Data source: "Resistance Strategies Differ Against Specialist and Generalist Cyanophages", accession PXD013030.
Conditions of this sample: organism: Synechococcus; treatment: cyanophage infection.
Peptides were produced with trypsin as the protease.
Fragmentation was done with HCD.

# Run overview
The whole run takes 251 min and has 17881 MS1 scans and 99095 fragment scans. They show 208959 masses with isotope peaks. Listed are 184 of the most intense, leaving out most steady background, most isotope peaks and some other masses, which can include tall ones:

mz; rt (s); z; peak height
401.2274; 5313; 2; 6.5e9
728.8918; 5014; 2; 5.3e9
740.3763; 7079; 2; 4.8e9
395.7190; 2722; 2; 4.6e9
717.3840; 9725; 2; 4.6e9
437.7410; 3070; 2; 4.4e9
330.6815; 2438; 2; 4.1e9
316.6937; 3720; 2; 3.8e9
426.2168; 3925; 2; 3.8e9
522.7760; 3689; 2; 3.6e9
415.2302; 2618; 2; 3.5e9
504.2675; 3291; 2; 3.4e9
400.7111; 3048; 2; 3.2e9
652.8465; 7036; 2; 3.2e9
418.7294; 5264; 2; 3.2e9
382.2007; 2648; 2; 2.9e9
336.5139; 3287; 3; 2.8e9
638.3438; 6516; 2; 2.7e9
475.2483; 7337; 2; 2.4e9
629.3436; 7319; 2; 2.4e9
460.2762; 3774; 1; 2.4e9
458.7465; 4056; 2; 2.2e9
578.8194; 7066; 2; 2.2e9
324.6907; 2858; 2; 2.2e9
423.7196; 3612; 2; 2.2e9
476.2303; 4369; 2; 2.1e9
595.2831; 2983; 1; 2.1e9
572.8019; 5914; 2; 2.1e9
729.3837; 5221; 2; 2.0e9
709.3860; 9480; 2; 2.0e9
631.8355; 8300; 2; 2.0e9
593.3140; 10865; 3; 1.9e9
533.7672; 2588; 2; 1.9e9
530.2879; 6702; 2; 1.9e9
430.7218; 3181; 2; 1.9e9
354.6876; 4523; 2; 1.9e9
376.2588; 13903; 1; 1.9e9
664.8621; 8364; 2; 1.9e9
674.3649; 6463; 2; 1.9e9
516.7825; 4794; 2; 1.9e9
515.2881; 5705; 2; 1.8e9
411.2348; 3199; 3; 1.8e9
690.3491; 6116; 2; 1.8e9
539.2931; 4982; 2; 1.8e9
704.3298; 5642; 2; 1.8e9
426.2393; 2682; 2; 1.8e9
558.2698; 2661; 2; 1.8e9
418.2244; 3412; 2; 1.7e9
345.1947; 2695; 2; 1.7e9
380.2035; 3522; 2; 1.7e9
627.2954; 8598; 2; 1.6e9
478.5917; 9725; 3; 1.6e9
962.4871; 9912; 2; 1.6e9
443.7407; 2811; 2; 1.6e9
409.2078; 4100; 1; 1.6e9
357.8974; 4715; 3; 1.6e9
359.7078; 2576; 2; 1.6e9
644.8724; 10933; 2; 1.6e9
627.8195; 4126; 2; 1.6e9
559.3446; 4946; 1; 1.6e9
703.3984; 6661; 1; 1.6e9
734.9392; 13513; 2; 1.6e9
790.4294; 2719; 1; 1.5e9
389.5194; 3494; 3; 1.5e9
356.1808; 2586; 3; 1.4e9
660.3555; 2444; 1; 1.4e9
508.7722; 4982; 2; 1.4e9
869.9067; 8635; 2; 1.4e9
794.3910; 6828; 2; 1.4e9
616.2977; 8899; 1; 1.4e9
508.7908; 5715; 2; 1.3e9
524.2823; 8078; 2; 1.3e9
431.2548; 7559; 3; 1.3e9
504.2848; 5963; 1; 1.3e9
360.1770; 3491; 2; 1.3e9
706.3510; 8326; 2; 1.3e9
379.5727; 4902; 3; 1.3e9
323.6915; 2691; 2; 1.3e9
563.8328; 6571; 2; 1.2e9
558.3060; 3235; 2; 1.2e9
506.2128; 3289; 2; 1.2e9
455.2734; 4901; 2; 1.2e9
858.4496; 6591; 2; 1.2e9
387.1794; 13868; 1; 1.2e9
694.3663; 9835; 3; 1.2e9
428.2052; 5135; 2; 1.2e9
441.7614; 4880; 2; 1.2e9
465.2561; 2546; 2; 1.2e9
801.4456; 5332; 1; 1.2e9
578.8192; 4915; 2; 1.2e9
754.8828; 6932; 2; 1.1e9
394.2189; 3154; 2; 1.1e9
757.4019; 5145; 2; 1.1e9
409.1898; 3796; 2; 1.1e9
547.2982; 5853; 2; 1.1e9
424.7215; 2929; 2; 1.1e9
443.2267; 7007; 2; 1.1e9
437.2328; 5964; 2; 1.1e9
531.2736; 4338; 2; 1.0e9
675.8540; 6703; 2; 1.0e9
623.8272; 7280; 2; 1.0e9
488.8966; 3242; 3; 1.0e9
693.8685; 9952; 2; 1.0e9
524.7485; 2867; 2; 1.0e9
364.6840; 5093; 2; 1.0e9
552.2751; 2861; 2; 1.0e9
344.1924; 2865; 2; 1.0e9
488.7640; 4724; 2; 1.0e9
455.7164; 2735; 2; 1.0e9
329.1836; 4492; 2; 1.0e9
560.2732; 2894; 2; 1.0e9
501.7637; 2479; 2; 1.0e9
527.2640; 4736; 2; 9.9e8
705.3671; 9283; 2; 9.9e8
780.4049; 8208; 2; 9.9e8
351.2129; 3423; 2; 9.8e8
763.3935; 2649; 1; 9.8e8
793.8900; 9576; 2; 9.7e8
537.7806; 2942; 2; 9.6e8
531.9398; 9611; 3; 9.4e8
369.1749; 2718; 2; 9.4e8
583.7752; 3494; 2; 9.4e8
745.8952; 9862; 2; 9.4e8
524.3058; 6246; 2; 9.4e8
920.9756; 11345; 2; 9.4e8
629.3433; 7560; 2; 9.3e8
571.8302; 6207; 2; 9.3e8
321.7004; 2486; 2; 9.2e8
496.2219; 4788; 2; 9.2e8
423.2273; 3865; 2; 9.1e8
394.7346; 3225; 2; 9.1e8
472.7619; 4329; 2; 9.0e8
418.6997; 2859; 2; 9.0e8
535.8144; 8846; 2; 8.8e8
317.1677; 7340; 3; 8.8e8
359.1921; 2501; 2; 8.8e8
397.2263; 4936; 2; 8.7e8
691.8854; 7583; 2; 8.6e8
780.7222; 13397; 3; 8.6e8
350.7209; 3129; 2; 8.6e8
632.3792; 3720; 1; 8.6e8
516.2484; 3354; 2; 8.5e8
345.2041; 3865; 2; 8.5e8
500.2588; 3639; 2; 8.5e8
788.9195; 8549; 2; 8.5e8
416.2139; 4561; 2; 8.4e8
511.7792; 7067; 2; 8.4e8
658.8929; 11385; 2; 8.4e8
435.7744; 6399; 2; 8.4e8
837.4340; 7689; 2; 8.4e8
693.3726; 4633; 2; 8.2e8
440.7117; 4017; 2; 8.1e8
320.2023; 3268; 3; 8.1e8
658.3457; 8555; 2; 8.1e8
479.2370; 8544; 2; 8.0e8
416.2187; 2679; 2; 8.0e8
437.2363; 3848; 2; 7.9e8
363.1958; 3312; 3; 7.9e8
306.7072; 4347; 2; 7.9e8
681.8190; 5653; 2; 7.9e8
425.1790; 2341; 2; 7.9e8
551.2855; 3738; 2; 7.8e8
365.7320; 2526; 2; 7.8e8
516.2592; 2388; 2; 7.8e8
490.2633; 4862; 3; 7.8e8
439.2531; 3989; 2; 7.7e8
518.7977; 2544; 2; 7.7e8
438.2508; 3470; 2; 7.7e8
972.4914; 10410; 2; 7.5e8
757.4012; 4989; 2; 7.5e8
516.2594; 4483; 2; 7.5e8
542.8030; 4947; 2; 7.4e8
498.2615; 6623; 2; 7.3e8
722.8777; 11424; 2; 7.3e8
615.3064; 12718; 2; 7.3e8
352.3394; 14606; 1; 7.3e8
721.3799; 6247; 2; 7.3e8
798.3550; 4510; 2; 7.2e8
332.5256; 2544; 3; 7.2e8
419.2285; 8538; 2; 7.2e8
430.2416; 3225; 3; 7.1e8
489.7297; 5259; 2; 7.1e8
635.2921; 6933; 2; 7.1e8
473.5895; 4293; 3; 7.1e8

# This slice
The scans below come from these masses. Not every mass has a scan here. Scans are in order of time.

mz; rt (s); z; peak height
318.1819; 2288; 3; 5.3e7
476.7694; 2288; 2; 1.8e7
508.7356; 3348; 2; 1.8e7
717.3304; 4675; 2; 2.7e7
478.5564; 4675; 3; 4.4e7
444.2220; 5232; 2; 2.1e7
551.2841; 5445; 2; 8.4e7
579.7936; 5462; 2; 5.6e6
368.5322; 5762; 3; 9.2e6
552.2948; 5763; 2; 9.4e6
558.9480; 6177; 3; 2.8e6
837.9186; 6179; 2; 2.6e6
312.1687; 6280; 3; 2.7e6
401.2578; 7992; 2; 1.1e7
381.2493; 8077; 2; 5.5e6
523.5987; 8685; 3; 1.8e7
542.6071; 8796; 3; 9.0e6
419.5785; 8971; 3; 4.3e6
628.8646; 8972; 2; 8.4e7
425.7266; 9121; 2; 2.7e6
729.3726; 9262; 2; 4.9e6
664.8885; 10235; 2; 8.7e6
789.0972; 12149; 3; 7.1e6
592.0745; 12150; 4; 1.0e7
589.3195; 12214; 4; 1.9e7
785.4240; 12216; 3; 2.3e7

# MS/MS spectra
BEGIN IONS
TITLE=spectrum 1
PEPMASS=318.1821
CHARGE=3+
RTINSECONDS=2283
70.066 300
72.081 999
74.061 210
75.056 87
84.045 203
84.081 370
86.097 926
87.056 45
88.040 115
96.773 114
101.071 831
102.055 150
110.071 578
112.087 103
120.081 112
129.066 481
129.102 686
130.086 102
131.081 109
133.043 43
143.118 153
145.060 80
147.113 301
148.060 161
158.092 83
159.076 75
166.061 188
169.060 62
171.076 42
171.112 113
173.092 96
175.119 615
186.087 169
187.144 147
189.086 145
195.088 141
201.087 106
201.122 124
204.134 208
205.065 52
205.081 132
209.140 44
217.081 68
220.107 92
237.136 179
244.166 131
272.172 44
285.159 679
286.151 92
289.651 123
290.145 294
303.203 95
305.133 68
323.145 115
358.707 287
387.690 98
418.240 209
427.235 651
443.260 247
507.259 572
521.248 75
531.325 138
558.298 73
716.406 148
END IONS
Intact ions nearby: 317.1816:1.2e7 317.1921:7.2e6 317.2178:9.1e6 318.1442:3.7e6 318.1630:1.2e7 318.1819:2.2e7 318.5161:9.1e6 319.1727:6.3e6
Rank 1: VHGQIKDR
Certainty: very high
Fragment matches: 72.08: imm. V; 86.10: imm. L/I; 101.07: imm. Q; 285.16: y7³⁺; 427.24: y7²⁺; 175.12: y1; 110.07: imm. H; 84.08: imm. K-NH3; 290.15: y2; 358.71: y6²⁺; 418.24: y3; 84.05: imm. Q-NH3; 237.14: b2; 716.41: y6; 531.33: y4; 88.04: imm. D; 323.15: HGQ internal; 112.09: imm. R-NH3; 158.09: y1-NH3; 209.14: a2

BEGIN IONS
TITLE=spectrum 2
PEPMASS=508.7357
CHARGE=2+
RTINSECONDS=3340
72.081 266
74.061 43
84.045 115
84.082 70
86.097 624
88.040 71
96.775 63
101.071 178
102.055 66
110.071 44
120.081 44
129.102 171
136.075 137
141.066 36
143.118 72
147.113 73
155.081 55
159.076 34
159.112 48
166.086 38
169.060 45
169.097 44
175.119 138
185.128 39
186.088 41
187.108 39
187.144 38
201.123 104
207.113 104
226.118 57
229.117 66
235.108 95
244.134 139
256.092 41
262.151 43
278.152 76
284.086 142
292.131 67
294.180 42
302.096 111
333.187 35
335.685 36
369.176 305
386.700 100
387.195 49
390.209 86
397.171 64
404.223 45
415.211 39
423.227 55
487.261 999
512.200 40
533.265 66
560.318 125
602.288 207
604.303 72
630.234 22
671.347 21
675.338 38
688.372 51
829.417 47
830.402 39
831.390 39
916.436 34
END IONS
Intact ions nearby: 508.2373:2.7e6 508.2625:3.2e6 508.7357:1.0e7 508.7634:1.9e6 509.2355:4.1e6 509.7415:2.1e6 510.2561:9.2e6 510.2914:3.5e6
Rank 1: EGDIDPGASR
Certainty: very high
Fragment matches: 487.26: y5; 86.10: imm. L/I; 602.29: y6; 284.09: b3-H2O; 244.13: y5²⁺; 175.12: y1; 84.05: imm. E-H2O; 302.10: b3; 201.12: DI-CO internal; 390.21: y4; 88.04: imm. D; 229.12: DI internal; 102.06: a1; 397.17: b4-H2O; 226.12: PGA internal; 155.08: PG internal; 169.06: b2-H2O; 262.15: y2; 512.20: b5-H2O; 830.40: y8; 333.19: y3; 159.08: a2

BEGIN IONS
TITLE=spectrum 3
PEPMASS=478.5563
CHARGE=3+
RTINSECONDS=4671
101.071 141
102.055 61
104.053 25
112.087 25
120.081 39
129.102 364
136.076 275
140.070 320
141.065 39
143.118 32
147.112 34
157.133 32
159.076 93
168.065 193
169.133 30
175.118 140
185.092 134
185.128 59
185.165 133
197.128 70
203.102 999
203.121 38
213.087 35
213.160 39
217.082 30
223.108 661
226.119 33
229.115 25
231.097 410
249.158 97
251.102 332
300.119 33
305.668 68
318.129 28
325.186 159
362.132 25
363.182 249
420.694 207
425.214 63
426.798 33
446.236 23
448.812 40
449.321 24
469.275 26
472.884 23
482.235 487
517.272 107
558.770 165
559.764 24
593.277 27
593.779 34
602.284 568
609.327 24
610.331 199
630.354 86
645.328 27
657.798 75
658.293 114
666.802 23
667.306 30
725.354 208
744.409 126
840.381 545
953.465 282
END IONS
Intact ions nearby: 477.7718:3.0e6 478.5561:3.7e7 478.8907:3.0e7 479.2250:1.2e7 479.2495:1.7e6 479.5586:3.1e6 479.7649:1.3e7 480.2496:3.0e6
Rank 1: TESYIDDKGSYR
Certainty: very high
Fragment matches: 203.10: a2; 223.11: SY-CO internal; 602.28: y10²⁺; 840.38: y7; 482.24: y4; 231.10: b2; 251.10: SY internal; 953.47: y8; 136.08: imm. Y; 363.18: y6²⁺; 725.35: y6; 420.69: y7²⁺; 610.33: y5; 558.77: y9²⁺; 175.12: y1; 658.29: y11-NH3²⁺; 657.80: y11-H2O²⁺; 305.67: y5²⁺; 425.21: y3; 102.06: imm. E; 213.09: b2-H2O; 593.78: y10-H2O²⁺ 13C; 300.12: b3-H2O; 667.31: y11²⁺ 13C; 217.08: ES internal; 318.13: b3; 593.28: y10-H2O²⁺; 112.09: imm. R-NH3; 666.80: y11²⁺; 472.88: p-NH3³⁺

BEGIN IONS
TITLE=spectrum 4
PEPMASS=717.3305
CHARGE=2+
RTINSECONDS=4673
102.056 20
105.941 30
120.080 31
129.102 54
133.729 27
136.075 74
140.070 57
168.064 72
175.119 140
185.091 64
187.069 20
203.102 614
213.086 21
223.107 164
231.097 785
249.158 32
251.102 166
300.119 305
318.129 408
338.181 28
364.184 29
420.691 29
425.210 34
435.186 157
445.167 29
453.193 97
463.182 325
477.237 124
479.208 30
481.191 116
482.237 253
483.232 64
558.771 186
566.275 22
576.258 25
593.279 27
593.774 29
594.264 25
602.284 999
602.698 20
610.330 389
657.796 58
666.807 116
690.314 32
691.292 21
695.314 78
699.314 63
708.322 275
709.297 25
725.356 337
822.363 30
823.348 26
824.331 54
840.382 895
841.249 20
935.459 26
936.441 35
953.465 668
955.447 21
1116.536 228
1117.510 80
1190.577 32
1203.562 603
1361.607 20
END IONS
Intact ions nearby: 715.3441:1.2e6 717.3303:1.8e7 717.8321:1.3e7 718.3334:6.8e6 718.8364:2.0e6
Same neutral mass as scan 3, in a different charge state and at about the same time. The peaks in common include scan 3's y5, y6, y7, y7²⁺, y8, y9²⁺, y10²⁺ and y11²⁺.
Rank 1: TESYIDDKGSYR
Certainty: very high
Fragment matches: 602.28: y10²⁺; 840.38: y7; 231.10: b2; 953.47: y8; 203.10: a2; 1203.56: y10; 318.13: b3; 610.33: y5; 725.36: y6; 463.18: b4-H2O; 300.12: b3-H2O; 708.32: p-H2O²⁺; 482.24: y4; 1116.54: y9; 558.77: y9²⁺; 251.10: SY internal; 223.11: SY-CO internal; 175.12: y1; 477.24: y8²⁺; 481.19: b4; 666.81: y11²⁺; 136.08: imm. Y; 657.80: y11-H2O²⁺; 824.33: b7; 936.44: y8-NH3; 425.21: y3; 420.69: y7²⁺; 593.77: y10-NH3²⁺; 364.18: SYI internal; 338.18: y2; 593.28: y10-H2O²⁺; 935.46: y8-H2O; 709.30: b6; 213.09: b2-H2O; 691.29: b6-H2O; 102.06: imm. E

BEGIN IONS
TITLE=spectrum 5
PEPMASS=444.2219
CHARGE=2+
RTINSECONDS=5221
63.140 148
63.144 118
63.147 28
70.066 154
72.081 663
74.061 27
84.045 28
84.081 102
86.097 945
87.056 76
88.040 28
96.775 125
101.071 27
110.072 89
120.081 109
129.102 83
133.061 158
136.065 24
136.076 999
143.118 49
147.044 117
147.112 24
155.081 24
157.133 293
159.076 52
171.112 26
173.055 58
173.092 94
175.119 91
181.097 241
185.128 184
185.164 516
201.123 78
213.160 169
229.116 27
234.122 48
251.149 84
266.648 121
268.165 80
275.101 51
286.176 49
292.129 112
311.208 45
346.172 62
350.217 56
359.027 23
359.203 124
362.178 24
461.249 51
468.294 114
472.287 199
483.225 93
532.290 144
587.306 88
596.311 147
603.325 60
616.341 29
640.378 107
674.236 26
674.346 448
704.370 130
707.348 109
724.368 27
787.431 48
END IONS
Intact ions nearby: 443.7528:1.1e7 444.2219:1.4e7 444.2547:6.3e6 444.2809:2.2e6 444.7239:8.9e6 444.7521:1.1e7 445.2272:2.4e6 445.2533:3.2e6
Rank 1: YQLHVGGN
Certainty: moderate
Fragment matches: 136.08: imm. Y; 86.10: imm. L/I; 72.08: imm. V; 133.06: y1; 596.31: y6; 292.13: b2; 707.35: y7-NH3; 483.23: y5; 110.07: imm. H; 251.15: LH internal; 87.06: imm. N; 346.17: y4; 173.06: y2-NH3; 350.22: LHV internal; 275.10: b2-NH3; 84.05: imm. Q-NH3; 724.37: y7; 101.07: imm. Q

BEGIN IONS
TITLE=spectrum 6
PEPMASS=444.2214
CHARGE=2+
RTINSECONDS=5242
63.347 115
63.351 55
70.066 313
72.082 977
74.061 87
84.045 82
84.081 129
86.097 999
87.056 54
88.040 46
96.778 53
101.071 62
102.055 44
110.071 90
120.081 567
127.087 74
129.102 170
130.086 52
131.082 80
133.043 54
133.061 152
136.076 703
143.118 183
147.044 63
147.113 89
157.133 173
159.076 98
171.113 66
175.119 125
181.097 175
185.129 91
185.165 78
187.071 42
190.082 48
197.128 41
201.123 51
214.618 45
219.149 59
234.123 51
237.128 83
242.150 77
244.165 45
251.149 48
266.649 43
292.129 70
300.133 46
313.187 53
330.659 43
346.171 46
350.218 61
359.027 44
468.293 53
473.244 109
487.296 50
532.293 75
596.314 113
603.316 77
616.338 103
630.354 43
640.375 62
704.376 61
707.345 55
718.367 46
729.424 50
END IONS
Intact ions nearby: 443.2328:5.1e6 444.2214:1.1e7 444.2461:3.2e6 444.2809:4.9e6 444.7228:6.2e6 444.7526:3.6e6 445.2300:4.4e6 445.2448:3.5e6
Rank 1: YQLHVGGN
Certainty: low
Fragment matches: 86.10: imm. L/I; 72.08: imm. V; 136.08: imm. Y; 133.06: y1; 596.31: y6; 110.07: imm. H; 84.05: imm. Q-NH3; 242.15: QL internal; 292.13: b2; 101.07: imm. Q; 350.22: LHV internal; 707.35: y7-NH3; 87.06: imm. N; 190.08: y2; 251.15: LH internal; 346.17: y4

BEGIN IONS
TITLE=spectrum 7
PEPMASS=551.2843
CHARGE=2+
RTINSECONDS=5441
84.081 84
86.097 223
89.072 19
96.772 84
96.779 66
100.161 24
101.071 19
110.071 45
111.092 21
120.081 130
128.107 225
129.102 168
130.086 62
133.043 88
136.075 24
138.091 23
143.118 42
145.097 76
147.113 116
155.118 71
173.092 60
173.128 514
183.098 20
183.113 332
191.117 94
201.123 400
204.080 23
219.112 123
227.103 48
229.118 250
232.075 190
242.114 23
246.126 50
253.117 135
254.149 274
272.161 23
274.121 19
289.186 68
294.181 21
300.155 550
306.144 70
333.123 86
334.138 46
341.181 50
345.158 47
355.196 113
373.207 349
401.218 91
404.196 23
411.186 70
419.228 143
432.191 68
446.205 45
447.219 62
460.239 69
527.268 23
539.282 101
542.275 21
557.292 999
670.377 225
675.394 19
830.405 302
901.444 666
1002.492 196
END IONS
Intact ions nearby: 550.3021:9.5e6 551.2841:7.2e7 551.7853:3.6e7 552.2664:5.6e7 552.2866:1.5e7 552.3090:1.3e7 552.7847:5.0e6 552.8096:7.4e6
Rank 1: VTAC(cam)IPSPEK
Certainty: very high
Fragment matches: 557.29: y5; 901.44: y8; 173.13: a2; 201.12: b2; 373.21: y3; 183.11: b2-H2O; 830.41: y7; 254.15: b3-H2O; 670.38: y6; 86.10: imm. L/I; 1002.49: y9; 232.08: AC(cam) internal; 129.10: y1-H2O; 147.11: y1; 355.20: y3-H2O; 539.28: y5-H2O; 133.04: imm. C(cam); 333.12: TAC(cam) internal; 84.08: imm. K-NH3; 145.10: TA-CO internal; 411.19: PSPE internal; 460.24: y4; 432.19: b4; 130.09: y1-NH3; 173.09: TA internal; 246.13: C(cam)I-CO internal; 227.10: PE internal; 345.16: AC(cam)I internal; 446.21: TAC(cam)I internal; 404.20: a4; 272.16: b3; 204.08: AC(cam)-CO internal; 527.27: b5-H2O; 542.28: p-H2O²⁺; 274.12: C(cam)I internal

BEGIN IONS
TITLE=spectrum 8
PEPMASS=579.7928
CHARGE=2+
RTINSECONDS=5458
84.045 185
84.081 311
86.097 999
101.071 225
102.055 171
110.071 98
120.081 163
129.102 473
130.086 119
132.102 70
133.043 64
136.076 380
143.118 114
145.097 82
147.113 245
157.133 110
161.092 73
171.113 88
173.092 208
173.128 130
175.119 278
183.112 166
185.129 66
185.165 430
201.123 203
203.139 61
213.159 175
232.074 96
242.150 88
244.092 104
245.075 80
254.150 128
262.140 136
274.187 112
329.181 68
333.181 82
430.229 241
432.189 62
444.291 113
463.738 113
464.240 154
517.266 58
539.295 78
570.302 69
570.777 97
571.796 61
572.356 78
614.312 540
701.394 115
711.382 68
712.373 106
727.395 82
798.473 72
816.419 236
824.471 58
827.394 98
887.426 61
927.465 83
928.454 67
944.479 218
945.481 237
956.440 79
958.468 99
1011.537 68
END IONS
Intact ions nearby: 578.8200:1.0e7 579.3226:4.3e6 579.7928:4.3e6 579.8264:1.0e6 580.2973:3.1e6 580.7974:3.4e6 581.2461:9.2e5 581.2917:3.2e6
Relative to scan 7, this peptide measures about 57.02 Da heavier. Shared peaks include scan 7's b2, b4 and y1. Moved by the same mass: scan 7's y3 to 430.23, y4 to 517.27, y5 to 614.31, y6 to 727.40, y7 to 887.43.
Rank 1: VTAC(cam)IPSPE(cam)K
Certainty: high
Fragment matches: 86.10: imm. L/I; 614.31: y5; 129.10: y1-H2O; 84.08: imm. K-NH3; 147.11: y1; 430.23: y3; 201.12: b2; 183.11: b2-H2O; 173.13: a2; 254.15: b3-H2O; 130.09: y1-NH3; 958.47: y8; 727.40: y6; 333.18: y2; 133.04: imm. C(cam); 432.19: b4; 887.43: y7; 517.27: y4

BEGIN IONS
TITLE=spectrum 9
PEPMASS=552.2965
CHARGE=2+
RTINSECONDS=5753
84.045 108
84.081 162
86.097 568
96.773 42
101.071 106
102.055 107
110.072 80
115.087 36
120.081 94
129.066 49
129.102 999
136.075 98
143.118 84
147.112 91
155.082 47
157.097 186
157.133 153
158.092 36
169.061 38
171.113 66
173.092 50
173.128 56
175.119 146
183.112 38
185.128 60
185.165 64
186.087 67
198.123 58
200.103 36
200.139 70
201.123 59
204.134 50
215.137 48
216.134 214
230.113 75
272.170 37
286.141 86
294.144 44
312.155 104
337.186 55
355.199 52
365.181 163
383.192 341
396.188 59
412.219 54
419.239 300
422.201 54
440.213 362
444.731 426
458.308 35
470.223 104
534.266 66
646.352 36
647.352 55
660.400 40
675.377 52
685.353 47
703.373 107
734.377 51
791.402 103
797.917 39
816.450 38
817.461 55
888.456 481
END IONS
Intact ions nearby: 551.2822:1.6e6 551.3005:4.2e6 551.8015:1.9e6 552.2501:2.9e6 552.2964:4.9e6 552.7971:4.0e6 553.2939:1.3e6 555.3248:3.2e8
Rank 1: SKPGSIDPFR
Certainty: very high
Fragment matches: 86.10: imm. L/I; 888.46: y8; 444.73: y8²⁺; 440.21: b5-NH3; 383.19: b8-NH3²⁺; 419.24: y3; 216.13: b2; 84.08: imm. K-NH3; 175.12: y1; 470.22: PGSID internal; 791.40: y7; 120.08: imm. F; 534.27: y4; 201.12: SI internal; 198.12: b2-H2O; 173.13: SI-CO internal; 647.35: y5; 355.20: PGSI internal; 734.38: y6; 685.35: b7; 155.08: PG internal; 183.11: SI-H2O internal; 158.09: y1-NH3

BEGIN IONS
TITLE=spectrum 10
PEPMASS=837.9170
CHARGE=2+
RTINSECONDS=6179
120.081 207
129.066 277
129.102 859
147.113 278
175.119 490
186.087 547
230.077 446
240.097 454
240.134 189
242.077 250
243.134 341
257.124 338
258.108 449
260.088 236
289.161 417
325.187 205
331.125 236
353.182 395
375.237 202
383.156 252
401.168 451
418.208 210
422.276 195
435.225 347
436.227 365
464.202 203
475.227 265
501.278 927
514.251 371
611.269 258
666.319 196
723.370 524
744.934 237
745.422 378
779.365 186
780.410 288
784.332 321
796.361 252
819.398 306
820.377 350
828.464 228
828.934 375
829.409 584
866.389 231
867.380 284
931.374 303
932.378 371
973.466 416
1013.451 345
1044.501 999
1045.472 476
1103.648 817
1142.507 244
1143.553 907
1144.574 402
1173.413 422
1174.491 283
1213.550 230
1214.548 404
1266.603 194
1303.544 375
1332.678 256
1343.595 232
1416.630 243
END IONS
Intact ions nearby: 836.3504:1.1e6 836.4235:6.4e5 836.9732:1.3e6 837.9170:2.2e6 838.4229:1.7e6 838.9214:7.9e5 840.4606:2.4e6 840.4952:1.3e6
Rank 1: DNLSDEQKQELLSR
Certainty: high
Fragment matches: 829.41: p-NH3²⁺; 175.12: y1; 230.08: b2; 745.42: y6; 780.41: y13²⁺; 1332.68: y11; 375.24: y3

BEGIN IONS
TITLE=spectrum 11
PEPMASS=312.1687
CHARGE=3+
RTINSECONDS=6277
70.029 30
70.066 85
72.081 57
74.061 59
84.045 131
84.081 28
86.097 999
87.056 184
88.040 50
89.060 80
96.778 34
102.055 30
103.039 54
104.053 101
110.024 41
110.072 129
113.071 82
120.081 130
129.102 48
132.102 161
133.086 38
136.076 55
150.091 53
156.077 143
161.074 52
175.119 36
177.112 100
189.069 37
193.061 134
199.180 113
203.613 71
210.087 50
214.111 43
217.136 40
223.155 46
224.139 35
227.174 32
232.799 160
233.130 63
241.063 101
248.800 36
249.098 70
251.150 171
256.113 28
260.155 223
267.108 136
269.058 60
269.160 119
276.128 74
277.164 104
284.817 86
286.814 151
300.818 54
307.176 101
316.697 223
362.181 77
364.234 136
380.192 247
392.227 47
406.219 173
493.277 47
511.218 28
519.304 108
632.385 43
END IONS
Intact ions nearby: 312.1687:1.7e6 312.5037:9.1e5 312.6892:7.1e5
Rank 1: NGMLLHIH
Certainty: very high
Fragment matches: 86.10: imm. L/I; 316.70: y5²⁺; 260.16: y4²⁺; 87.06: a1; 406.22: y3; 251.15: y2-H2O; 156.08: y1; 364.23: LLH internal; 110.07: imm. H; 269.16: y2; 519.30: y4; 104.05: imm. M; 203.61: y3²⁺; 632.39: y5

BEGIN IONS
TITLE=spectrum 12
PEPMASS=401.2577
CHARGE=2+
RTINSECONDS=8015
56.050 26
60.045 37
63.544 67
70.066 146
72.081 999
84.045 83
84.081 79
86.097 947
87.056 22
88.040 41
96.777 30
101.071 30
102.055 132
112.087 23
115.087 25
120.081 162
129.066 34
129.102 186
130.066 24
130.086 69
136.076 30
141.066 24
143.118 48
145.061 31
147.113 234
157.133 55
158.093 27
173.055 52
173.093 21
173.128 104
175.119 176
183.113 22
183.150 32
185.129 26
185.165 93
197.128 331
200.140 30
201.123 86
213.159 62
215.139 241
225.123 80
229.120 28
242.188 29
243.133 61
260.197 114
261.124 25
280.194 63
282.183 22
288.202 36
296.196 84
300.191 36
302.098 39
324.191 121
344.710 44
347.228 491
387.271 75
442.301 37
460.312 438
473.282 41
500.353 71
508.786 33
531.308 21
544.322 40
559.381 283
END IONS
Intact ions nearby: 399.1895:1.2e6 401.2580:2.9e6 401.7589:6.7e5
Rank 1: ELVLSLK
Certainty: very high
Fragment matches: 72.08: imm. V; 86.10: imm. L/I; 347.23: y3; 460.31: y4; 559.38: y5; 215.14: a2; 147.11: y1; 129.10: y1-H2O; 102.06: a1; 324.19: b3-H2O; 260.20: y2; 173.13: LS-CO internal; 185.17: LV-CO internal; 201.12: LS internal; 84.05: imm. E-H2O; 225.12: b2-H2O; 84.08: imm. K-NH3; 130.09: y1-NH3; 280.19: y5²⁺; 213.16: LV internal; 243.13: b2; 442.30: y4-H2O; 60.05: imm. S; 300.19: VLS internal; 242.19: y2-H2O; 183.11: LS-H2O internal; 282.18: VLS-H2O internal

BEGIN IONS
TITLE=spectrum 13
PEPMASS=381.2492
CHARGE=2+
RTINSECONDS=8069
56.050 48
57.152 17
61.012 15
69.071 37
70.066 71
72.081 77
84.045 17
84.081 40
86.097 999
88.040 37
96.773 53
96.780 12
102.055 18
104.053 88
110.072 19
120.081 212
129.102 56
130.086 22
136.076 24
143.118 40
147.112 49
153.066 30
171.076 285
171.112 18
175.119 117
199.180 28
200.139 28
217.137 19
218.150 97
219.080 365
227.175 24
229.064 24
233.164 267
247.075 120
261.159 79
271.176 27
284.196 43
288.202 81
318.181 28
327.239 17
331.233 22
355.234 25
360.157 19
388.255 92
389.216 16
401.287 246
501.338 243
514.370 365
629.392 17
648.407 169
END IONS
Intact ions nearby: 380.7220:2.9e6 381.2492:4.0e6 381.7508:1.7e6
Rank 1: IFLGLAK
Certainty: very high
Fragment matches: 86.10: imm. L/I; 233.16: a2; 501.34: y5; 120.08: imm. F; 648.41: y6; 218.15: y2; 388.26: y4; 261.16: b2; 129.10: y1-H2O; 147.11: y1; 284.20: LGL internal; 143.12: LG-CO internal; 84.08: imm. K-NH3; 318.18: FLG internal; 200.14: y2-H2O; 355.23: LGLA internal; 130.09: y1-NH3; 331.23: y3; 171.11: LG internal

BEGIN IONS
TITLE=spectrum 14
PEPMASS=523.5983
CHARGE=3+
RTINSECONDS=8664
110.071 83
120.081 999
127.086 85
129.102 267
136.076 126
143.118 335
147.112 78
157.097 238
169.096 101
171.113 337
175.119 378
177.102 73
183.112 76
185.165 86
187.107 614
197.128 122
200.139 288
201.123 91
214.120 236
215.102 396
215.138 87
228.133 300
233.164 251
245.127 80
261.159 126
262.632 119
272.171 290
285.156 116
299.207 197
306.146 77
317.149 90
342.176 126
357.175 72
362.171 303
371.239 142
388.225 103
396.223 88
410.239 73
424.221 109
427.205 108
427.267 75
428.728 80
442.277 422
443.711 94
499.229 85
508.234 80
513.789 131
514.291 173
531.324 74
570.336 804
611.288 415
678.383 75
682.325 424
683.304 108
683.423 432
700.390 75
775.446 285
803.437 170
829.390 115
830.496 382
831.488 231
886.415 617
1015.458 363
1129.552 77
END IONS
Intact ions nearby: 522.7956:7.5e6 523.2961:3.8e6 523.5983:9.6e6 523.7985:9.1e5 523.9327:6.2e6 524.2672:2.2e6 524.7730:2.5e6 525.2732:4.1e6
Rank 1: VGGLNLEGFASPHDR
Certainty: very high
Fragment matches: 120.08: imm. F; 886.42: y8; 682.33: y6; 611.29: y5; 175.12: y1; 1015.46: y9; 228.13: GGL internal; 129.10: a2; 157.10: b2; 214.12: b3; 342.18: GGLN internal; 262.63: y4²⁺; 285.16: GLN internal; 829.39: y7; 424.22: b5-NH3; 427.21: y3; 443.71: y8²⁺; 499.23: y9-H2O²⁺; 110.07: imm. H; 508.23: y9²⁺; 306.15: y5²⁺; 357.18: NLE internal

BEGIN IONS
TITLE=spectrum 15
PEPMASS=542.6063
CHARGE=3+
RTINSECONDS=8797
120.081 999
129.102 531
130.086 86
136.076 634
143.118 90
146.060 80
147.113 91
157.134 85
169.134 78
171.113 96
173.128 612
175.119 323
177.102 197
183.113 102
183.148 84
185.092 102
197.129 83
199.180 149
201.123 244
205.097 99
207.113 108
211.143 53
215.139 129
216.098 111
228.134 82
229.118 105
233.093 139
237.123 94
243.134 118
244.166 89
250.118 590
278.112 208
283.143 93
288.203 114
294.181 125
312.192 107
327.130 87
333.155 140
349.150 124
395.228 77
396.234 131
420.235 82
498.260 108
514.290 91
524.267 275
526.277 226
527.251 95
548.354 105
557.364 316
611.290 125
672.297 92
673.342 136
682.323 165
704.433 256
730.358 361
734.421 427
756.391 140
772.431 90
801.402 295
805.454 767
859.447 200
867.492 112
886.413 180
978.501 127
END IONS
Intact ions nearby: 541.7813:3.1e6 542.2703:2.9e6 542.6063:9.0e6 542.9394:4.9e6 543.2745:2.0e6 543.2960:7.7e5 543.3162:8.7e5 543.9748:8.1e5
Rank 1: (cam)-VGGLNLEGFASPHDR
Certainty: very low
Fragment matches: 120.08: imm. F; 129.10: a1; 175.12: y1; 524.27: y4; 886.41: y8; 682.32: y6; 333.16: y6-NH3²⁺; 611.29: y5; 498.26: b5; 205.10: y3-H2O²⁺; 228.13: GGL internal

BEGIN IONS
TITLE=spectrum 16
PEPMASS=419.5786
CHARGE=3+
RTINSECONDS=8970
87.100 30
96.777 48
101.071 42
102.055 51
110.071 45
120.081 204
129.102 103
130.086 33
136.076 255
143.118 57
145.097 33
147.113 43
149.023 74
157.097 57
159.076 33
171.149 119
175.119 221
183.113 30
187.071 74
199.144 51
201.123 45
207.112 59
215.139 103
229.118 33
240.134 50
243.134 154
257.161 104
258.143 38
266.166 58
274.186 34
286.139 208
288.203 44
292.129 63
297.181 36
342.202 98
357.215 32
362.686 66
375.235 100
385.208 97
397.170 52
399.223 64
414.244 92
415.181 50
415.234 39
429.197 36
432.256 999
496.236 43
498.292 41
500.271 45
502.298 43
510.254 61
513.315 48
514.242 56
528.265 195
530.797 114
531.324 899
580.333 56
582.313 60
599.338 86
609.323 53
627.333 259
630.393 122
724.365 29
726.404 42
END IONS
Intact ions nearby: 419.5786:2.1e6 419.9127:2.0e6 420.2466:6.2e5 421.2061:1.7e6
Rank 1: LEVGEVVVGTVR
Certainty: very high
Fragment matches: 432.26: y4; 531.32: y5; 627.33: b6; 175.12: y1; 286.14: EVG internal; 528.27: b5; 243.13: b2; 630.39: y6; 171.15: VV-CO internal; 257.16: y2-NH3; 215.14: a2; 129.10: VG-CO internal; 375.24: y3; 342.20: b3; 385.21: VGEV internal; 414.24: y4-H2O; 599.34: a6; 187.07: GE internal; 399.22: b4; 510.25: b5-H2O; 266.17: y5²⁺; 157.10: VG internal; 609.32: b6-H2O; 102.06: imm. E; 199.14: VV internal; 415.18: EVGE internal; 240.13: VGT-H2O internal; 513.32: y5-H2O; 201.12: TV internal; 500.27: a5; 726.40: b7; 415.23: y4-NH3; 258.14: VGT internal; 274.19: y2; 159.08: GT internal; 229.12: EV internal; 357.22: VVGT internal; 183.11: TV-H2O internal

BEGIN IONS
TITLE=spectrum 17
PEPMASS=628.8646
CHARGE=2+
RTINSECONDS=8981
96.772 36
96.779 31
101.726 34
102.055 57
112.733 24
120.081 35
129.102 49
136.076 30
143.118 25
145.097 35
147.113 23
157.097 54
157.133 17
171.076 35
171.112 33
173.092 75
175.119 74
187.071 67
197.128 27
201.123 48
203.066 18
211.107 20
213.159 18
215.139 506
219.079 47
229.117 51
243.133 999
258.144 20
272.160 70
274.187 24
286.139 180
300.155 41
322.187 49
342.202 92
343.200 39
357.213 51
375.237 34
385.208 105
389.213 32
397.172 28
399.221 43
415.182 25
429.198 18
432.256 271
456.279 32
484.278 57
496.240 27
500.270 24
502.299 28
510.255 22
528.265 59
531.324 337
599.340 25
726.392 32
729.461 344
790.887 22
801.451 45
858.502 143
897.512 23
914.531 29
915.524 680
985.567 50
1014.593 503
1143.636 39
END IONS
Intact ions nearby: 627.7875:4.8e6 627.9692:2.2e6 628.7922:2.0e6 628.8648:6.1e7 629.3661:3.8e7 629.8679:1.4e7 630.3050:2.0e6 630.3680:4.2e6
The same neutral mass as scan 16, in a different charge state and at about the same time. Shared peaks include scan 16's b3, b4, b5, y1, y2, y3, y4 and y5.
Rank 1: LEVGEVVVGTVR
Certainty: very high
Fragment matches: 243.13: b2; 915.52: y9; 215.14: a2; 1014.59: y10; 729.46: y7; 531.32: y5; 432.26: y4; 286.14: EVG internal; 858.50: y8; 385.21: VGEV internal; 342.20: b3; 175.12: y1; 187.07: GE internal; 528.27: b5; 102.06: imm. E; 157.10: VG internal; 229.12: EV internal; 357.21: VVGT internal; 129.10: VG-CO internal; 201.12: TV internal; 399.22: b4; 1143.64: y11; 375.24: y3; 415.18: EVGE internal; 274.19: y2; 500.27: a5; 897.51: y9-H2O; 510.26: b5-H2O; 258.14: VGT internal; 211.11: EV-H2O internal

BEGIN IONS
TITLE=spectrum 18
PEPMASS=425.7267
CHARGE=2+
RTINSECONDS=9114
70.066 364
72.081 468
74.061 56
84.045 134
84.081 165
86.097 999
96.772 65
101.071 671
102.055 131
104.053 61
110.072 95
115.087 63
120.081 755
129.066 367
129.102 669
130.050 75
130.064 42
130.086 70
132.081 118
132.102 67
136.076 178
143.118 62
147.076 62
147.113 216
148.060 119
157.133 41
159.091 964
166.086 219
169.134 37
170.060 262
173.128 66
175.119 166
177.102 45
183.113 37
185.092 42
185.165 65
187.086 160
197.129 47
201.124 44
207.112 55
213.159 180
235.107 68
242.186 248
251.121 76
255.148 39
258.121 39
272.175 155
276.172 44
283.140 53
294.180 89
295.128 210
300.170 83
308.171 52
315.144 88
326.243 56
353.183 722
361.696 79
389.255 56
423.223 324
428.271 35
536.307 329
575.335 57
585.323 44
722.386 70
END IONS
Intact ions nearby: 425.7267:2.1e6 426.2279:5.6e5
Rank 1: GAWLKFE
Certainty: high
Fragment matches: 86.10: imm. L/I; 159.09: imm. W; 120.08: imm. F; 353.18: y5-NH3²⁺; 101.07: a2; 129.07: b2; 536.31: y4; 423.22: y3; 242.19: LK internal; 295.13: y2; 84.08: imm. K-NH3; 272.18: WL-CO internal; 84.05: imm. E-H2O; 102.06: imm. E; 148.06: y1; 315.14: b3; 300.17: WL internal; 361.70: y5²⁺; 130.05: y1-H2O; 722.39: y5; 575.34: WLKF internal; 389.26: LKF internal; 276.17: KF internal; 258.12: AW internal

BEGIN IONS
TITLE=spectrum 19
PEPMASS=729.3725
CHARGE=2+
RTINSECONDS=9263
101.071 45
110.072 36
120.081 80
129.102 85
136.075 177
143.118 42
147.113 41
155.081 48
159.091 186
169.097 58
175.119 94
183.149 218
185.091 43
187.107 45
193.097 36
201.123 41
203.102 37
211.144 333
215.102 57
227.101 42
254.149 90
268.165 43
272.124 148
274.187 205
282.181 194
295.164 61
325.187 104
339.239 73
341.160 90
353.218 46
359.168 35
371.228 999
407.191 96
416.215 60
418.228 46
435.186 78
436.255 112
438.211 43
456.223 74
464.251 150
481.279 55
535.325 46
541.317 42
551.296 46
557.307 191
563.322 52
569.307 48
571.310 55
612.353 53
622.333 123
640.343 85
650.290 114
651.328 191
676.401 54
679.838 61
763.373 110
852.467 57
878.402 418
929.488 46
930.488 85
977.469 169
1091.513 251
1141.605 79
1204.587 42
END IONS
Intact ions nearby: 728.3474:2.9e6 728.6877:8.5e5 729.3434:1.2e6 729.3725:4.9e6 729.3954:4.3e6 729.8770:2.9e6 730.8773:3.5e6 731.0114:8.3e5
Rank 1: VGPLNVDITC(cam)DVR
Certainty: very high
Fragment matches: 878.40: y7; 1091.51: y9; 274.19: y2; 651.33: y11²⁺; 977.47: y8; 464.25: b5-NH3; 650.29: y5; 763.37: y6; 325.19: PLN internal; 175.12: y1; 254.15: b3; 129.10: a2; 679.84: y12²⁺; 481.28: b5; 563.32: b6-NH3; 268.17: GPL internal; 1204.59: y10

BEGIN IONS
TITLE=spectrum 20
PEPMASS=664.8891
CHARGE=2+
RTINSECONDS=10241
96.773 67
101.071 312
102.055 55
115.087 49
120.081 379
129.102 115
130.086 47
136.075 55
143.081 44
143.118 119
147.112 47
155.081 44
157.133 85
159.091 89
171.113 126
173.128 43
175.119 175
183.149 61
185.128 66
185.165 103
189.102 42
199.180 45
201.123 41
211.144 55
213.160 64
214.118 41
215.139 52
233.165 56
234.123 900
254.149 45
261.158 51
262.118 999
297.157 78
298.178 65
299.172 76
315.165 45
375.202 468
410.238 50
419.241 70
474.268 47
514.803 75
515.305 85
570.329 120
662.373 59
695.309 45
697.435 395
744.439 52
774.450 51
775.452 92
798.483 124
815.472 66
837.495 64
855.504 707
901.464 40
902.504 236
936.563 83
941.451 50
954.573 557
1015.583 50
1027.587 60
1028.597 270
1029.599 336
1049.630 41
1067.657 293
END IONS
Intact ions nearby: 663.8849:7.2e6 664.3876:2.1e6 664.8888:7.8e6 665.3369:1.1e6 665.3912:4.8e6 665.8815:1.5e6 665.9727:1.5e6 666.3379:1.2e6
Rank 1: (cam)-GFIVGTPLALQR
Certainty: moderate
Fragment matches: 262.12: b2; 234.12: a2; 855.50: y8; 954.57: y9; 375.20: b3; 697.44: y6; 120.08: imm. F; 101.07: imm. Q; 1067.66: y10; 175.12: y1; 798.48: y7; 185.17: IV-CO internal; 157.13: LA-CO internal; 936.56: y9-H2O; 185.13: LA internal; 213.16: IV internal; 837.50: y8-H2O; 183.15: PL-CO internal; 233.17: FI-CO internal; 211.14: PL internal; 261.16: FI internal; 474.27: b4

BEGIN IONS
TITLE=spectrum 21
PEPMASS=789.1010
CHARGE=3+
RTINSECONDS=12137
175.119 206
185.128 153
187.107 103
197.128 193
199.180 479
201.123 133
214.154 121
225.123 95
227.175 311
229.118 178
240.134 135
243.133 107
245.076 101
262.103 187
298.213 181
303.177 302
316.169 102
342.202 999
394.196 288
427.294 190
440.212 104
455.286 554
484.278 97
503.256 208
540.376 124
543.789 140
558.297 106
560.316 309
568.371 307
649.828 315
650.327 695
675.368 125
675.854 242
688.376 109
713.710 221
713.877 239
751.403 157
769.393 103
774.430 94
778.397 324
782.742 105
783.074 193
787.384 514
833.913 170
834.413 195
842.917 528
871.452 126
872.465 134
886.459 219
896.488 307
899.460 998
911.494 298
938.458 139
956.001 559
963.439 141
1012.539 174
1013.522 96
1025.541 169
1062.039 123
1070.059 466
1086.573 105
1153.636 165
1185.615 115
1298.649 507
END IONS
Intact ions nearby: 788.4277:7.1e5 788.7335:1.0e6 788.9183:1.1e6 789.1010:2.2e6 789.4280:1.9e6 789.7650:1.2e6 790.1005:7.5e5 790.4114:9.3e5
Rank 1: LLDLLLEEKPDSIVHFAEQR
Certainty: high
Fragment matches: 342.20: b3; 899.46: y15²⁺; 650.33: y5; 956.00: y16²⁺; 455.29: b4; 842.92: y14²⁺; 787.38: y6; 1298.65: y11; 199.18: a2; 1070.06: y18²⁺; 778.40: y13²⁺; 649.83: y11²⁺; 227.18: b2; 568.37: b5; 303.18: y2; 394.20: y6²⁺; 713.88: y12²⁺; 713.71: y18³⁺; 886.46: y7; 503.26: y4; 175.12: y1; 834.41: y14-H2O²⁺ 13C; 427.29: a4; 229.12: LD internal; 1012.54: y17²⁺; 833.91: y14-H2O²⁺; 751.40: y19³⁺; 543.79: y9²⁺; 201.12: SI internal; 675.37: b12-NH3²⁺; 540.38: a5; 243.13: LE internal; 1086.57: y9; 769.39: y13-H2O²⁺; 225.12: LE-H2O internal

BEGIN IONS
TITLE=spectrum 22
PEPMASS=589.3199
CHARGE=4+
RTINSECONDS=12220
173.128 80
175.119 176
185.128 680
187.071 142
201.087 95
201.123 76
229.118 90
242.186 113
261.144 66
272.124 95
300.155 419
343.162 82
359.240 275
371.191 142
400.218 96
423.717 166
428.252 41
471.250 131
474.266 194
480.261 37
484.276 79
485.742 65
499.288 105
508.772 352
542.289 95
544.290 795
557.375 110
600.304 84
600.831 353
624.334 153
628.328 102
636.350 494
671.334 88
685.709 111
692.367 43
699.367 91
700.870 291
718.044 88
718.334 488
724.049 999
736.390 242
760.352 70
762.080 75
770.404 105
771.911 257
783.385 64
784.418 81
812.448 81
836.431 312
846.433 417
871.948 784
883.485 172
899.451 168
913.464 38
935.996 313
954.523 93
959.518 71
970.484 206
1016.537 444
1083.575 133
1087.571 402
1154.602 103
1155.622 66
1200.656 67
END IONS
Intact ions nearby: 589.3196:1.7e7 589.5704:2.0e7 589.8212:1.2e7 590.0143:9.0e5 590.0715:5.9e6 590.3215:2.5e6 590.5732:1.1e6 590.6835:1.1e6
Rank 1: ALDAIKAEAAEAIAGLKEDDAIR
Certainty: very high
Fragment matches: 724.05: y21³⁺; 544.29: y10²⁺; 871.95: y17²⁺; 185.13: b2; 636.35: y12²⁺; 718.33: y6; 1016.54: y9; 300.16: b3; 846.43: y7; 1087.57: y10; 600.83: y11²⁺; 508.77: y9²⁺; 936.00: y18²⁺; 836.43: y16²⁺; 700.87: y13²⁺; 359.24: y3; 771.91: y15²⁺; 736.39: y14²⁺; 474.27: y4; 175.12: y1; 883.49: b9; 423.72: y7²⁺; 624.33: y18³⁺; 371.19: b4; 187.07: DA internal; 1083.58: b11; 242.19: IK internal; 685.71: y20³⁺; 1154.60: b12; 400.22: KAEA internal; 272.12: AEA internal; 201.09: AE internal; 542.29: b11²⁺; 954.52: b10; 229.12: LD internal; 343.16: AEAA internal; 812.45: b8; 484.28: b5; 201.12: LD-CO internal; 959.52: y8; 1200.66: y11; 428.25: DAIK internal; 480.26: y8²⁺

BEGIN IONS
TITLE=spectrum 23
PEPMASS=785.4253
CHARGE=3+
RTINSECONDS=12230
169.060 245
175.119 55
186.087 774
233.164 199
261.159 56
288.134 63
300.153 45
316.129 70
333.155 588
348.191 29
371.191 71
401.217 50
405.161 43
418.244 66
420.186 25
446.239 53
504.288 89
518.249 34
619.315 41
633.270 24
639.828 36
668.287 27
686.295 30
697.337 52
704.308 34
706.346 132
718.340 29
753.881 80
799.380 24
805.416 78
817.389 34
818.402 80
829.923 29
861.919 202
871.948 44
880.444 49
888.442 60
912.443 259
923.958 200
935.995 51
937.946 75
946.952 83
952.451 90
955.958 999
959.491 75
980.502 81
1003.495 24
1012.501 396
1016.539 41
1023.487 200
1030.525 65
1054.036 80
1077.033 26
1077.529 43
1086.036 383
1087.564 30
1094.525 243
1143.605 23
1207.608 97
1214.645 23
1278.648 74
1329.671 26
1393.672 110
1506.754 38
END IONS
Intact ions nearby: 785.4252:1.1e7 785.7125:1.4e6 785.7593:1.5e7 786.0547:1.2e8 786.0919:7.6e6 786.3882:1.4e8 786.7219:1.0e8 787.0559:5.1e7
The same neutral mass as scan 22, in a different charge state and at about the same time. The peaks in common include that scan's b3, b4, y1, y6, y9, y10, y17²⁺ and y18²⁺.
Rank 1: ALDAIKAEAAEAIAGLKEDDAIR
Certainty: high
Fragment matches: 371.19: b4; 175.12: y1; 936.00: y18²⁺; 300.15: b3; 871.95: y17²⁺; 1016.54: y9; 1087.56: y10; 718.34: y6

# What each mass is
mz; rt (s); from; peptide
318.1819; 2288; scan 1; VHGQIKDR
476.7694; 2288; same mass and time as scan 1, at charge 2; VHGQIKDR
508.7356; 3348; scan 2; EGDIDPGASR
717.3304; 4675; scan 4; TESYIDDKGSYR
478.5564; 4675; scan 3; TESYIDDKGSYR
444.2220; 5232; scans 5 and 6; YQLHVGGN (uncertain)
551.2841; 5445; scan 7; VTAC(cam)IPSPEK
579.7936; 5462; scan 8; VTAC(cam)IPSPE(cam)K
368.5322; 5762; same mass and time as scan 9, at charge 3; SKPGSIDPFR
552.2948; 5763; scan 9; SKPGSIDPFR
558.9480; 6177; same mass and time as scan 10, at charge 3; DNLSDEQKQELLSR
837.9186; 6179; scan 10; DNLSDEQKQELLSR
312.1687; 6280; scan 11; NGMLLHIH
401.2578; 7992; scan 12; ELVLSLK
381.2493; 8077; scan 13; IFLGLAK
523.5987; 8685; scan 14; VGGLNLEGFASPHDR
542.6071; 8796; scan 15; (cam)-VGGLNLEGFASPHDR (only a guess)
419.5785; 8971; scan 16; LEVGEVVVGTVR
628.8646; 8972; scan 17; LEVGEVVVGTVR
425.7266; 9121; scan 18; GAWLKFE
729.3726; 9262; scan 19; VGPLNVDITC(cam)DVR
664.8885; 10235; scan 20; (cam)-GFIVGTPLALQR (uncertain)
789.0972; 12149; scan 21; LLDLLLEEKPDSIVHFAEQR
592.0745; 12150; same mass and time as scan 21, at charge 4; LLDLLLEEKPDSIVHFAEQR
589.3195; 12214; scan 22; ALDAIKAEAAEAIAGLKEDDAIR
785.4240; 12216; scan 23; ALDAIKAEAAEAIAGLKEDDAIR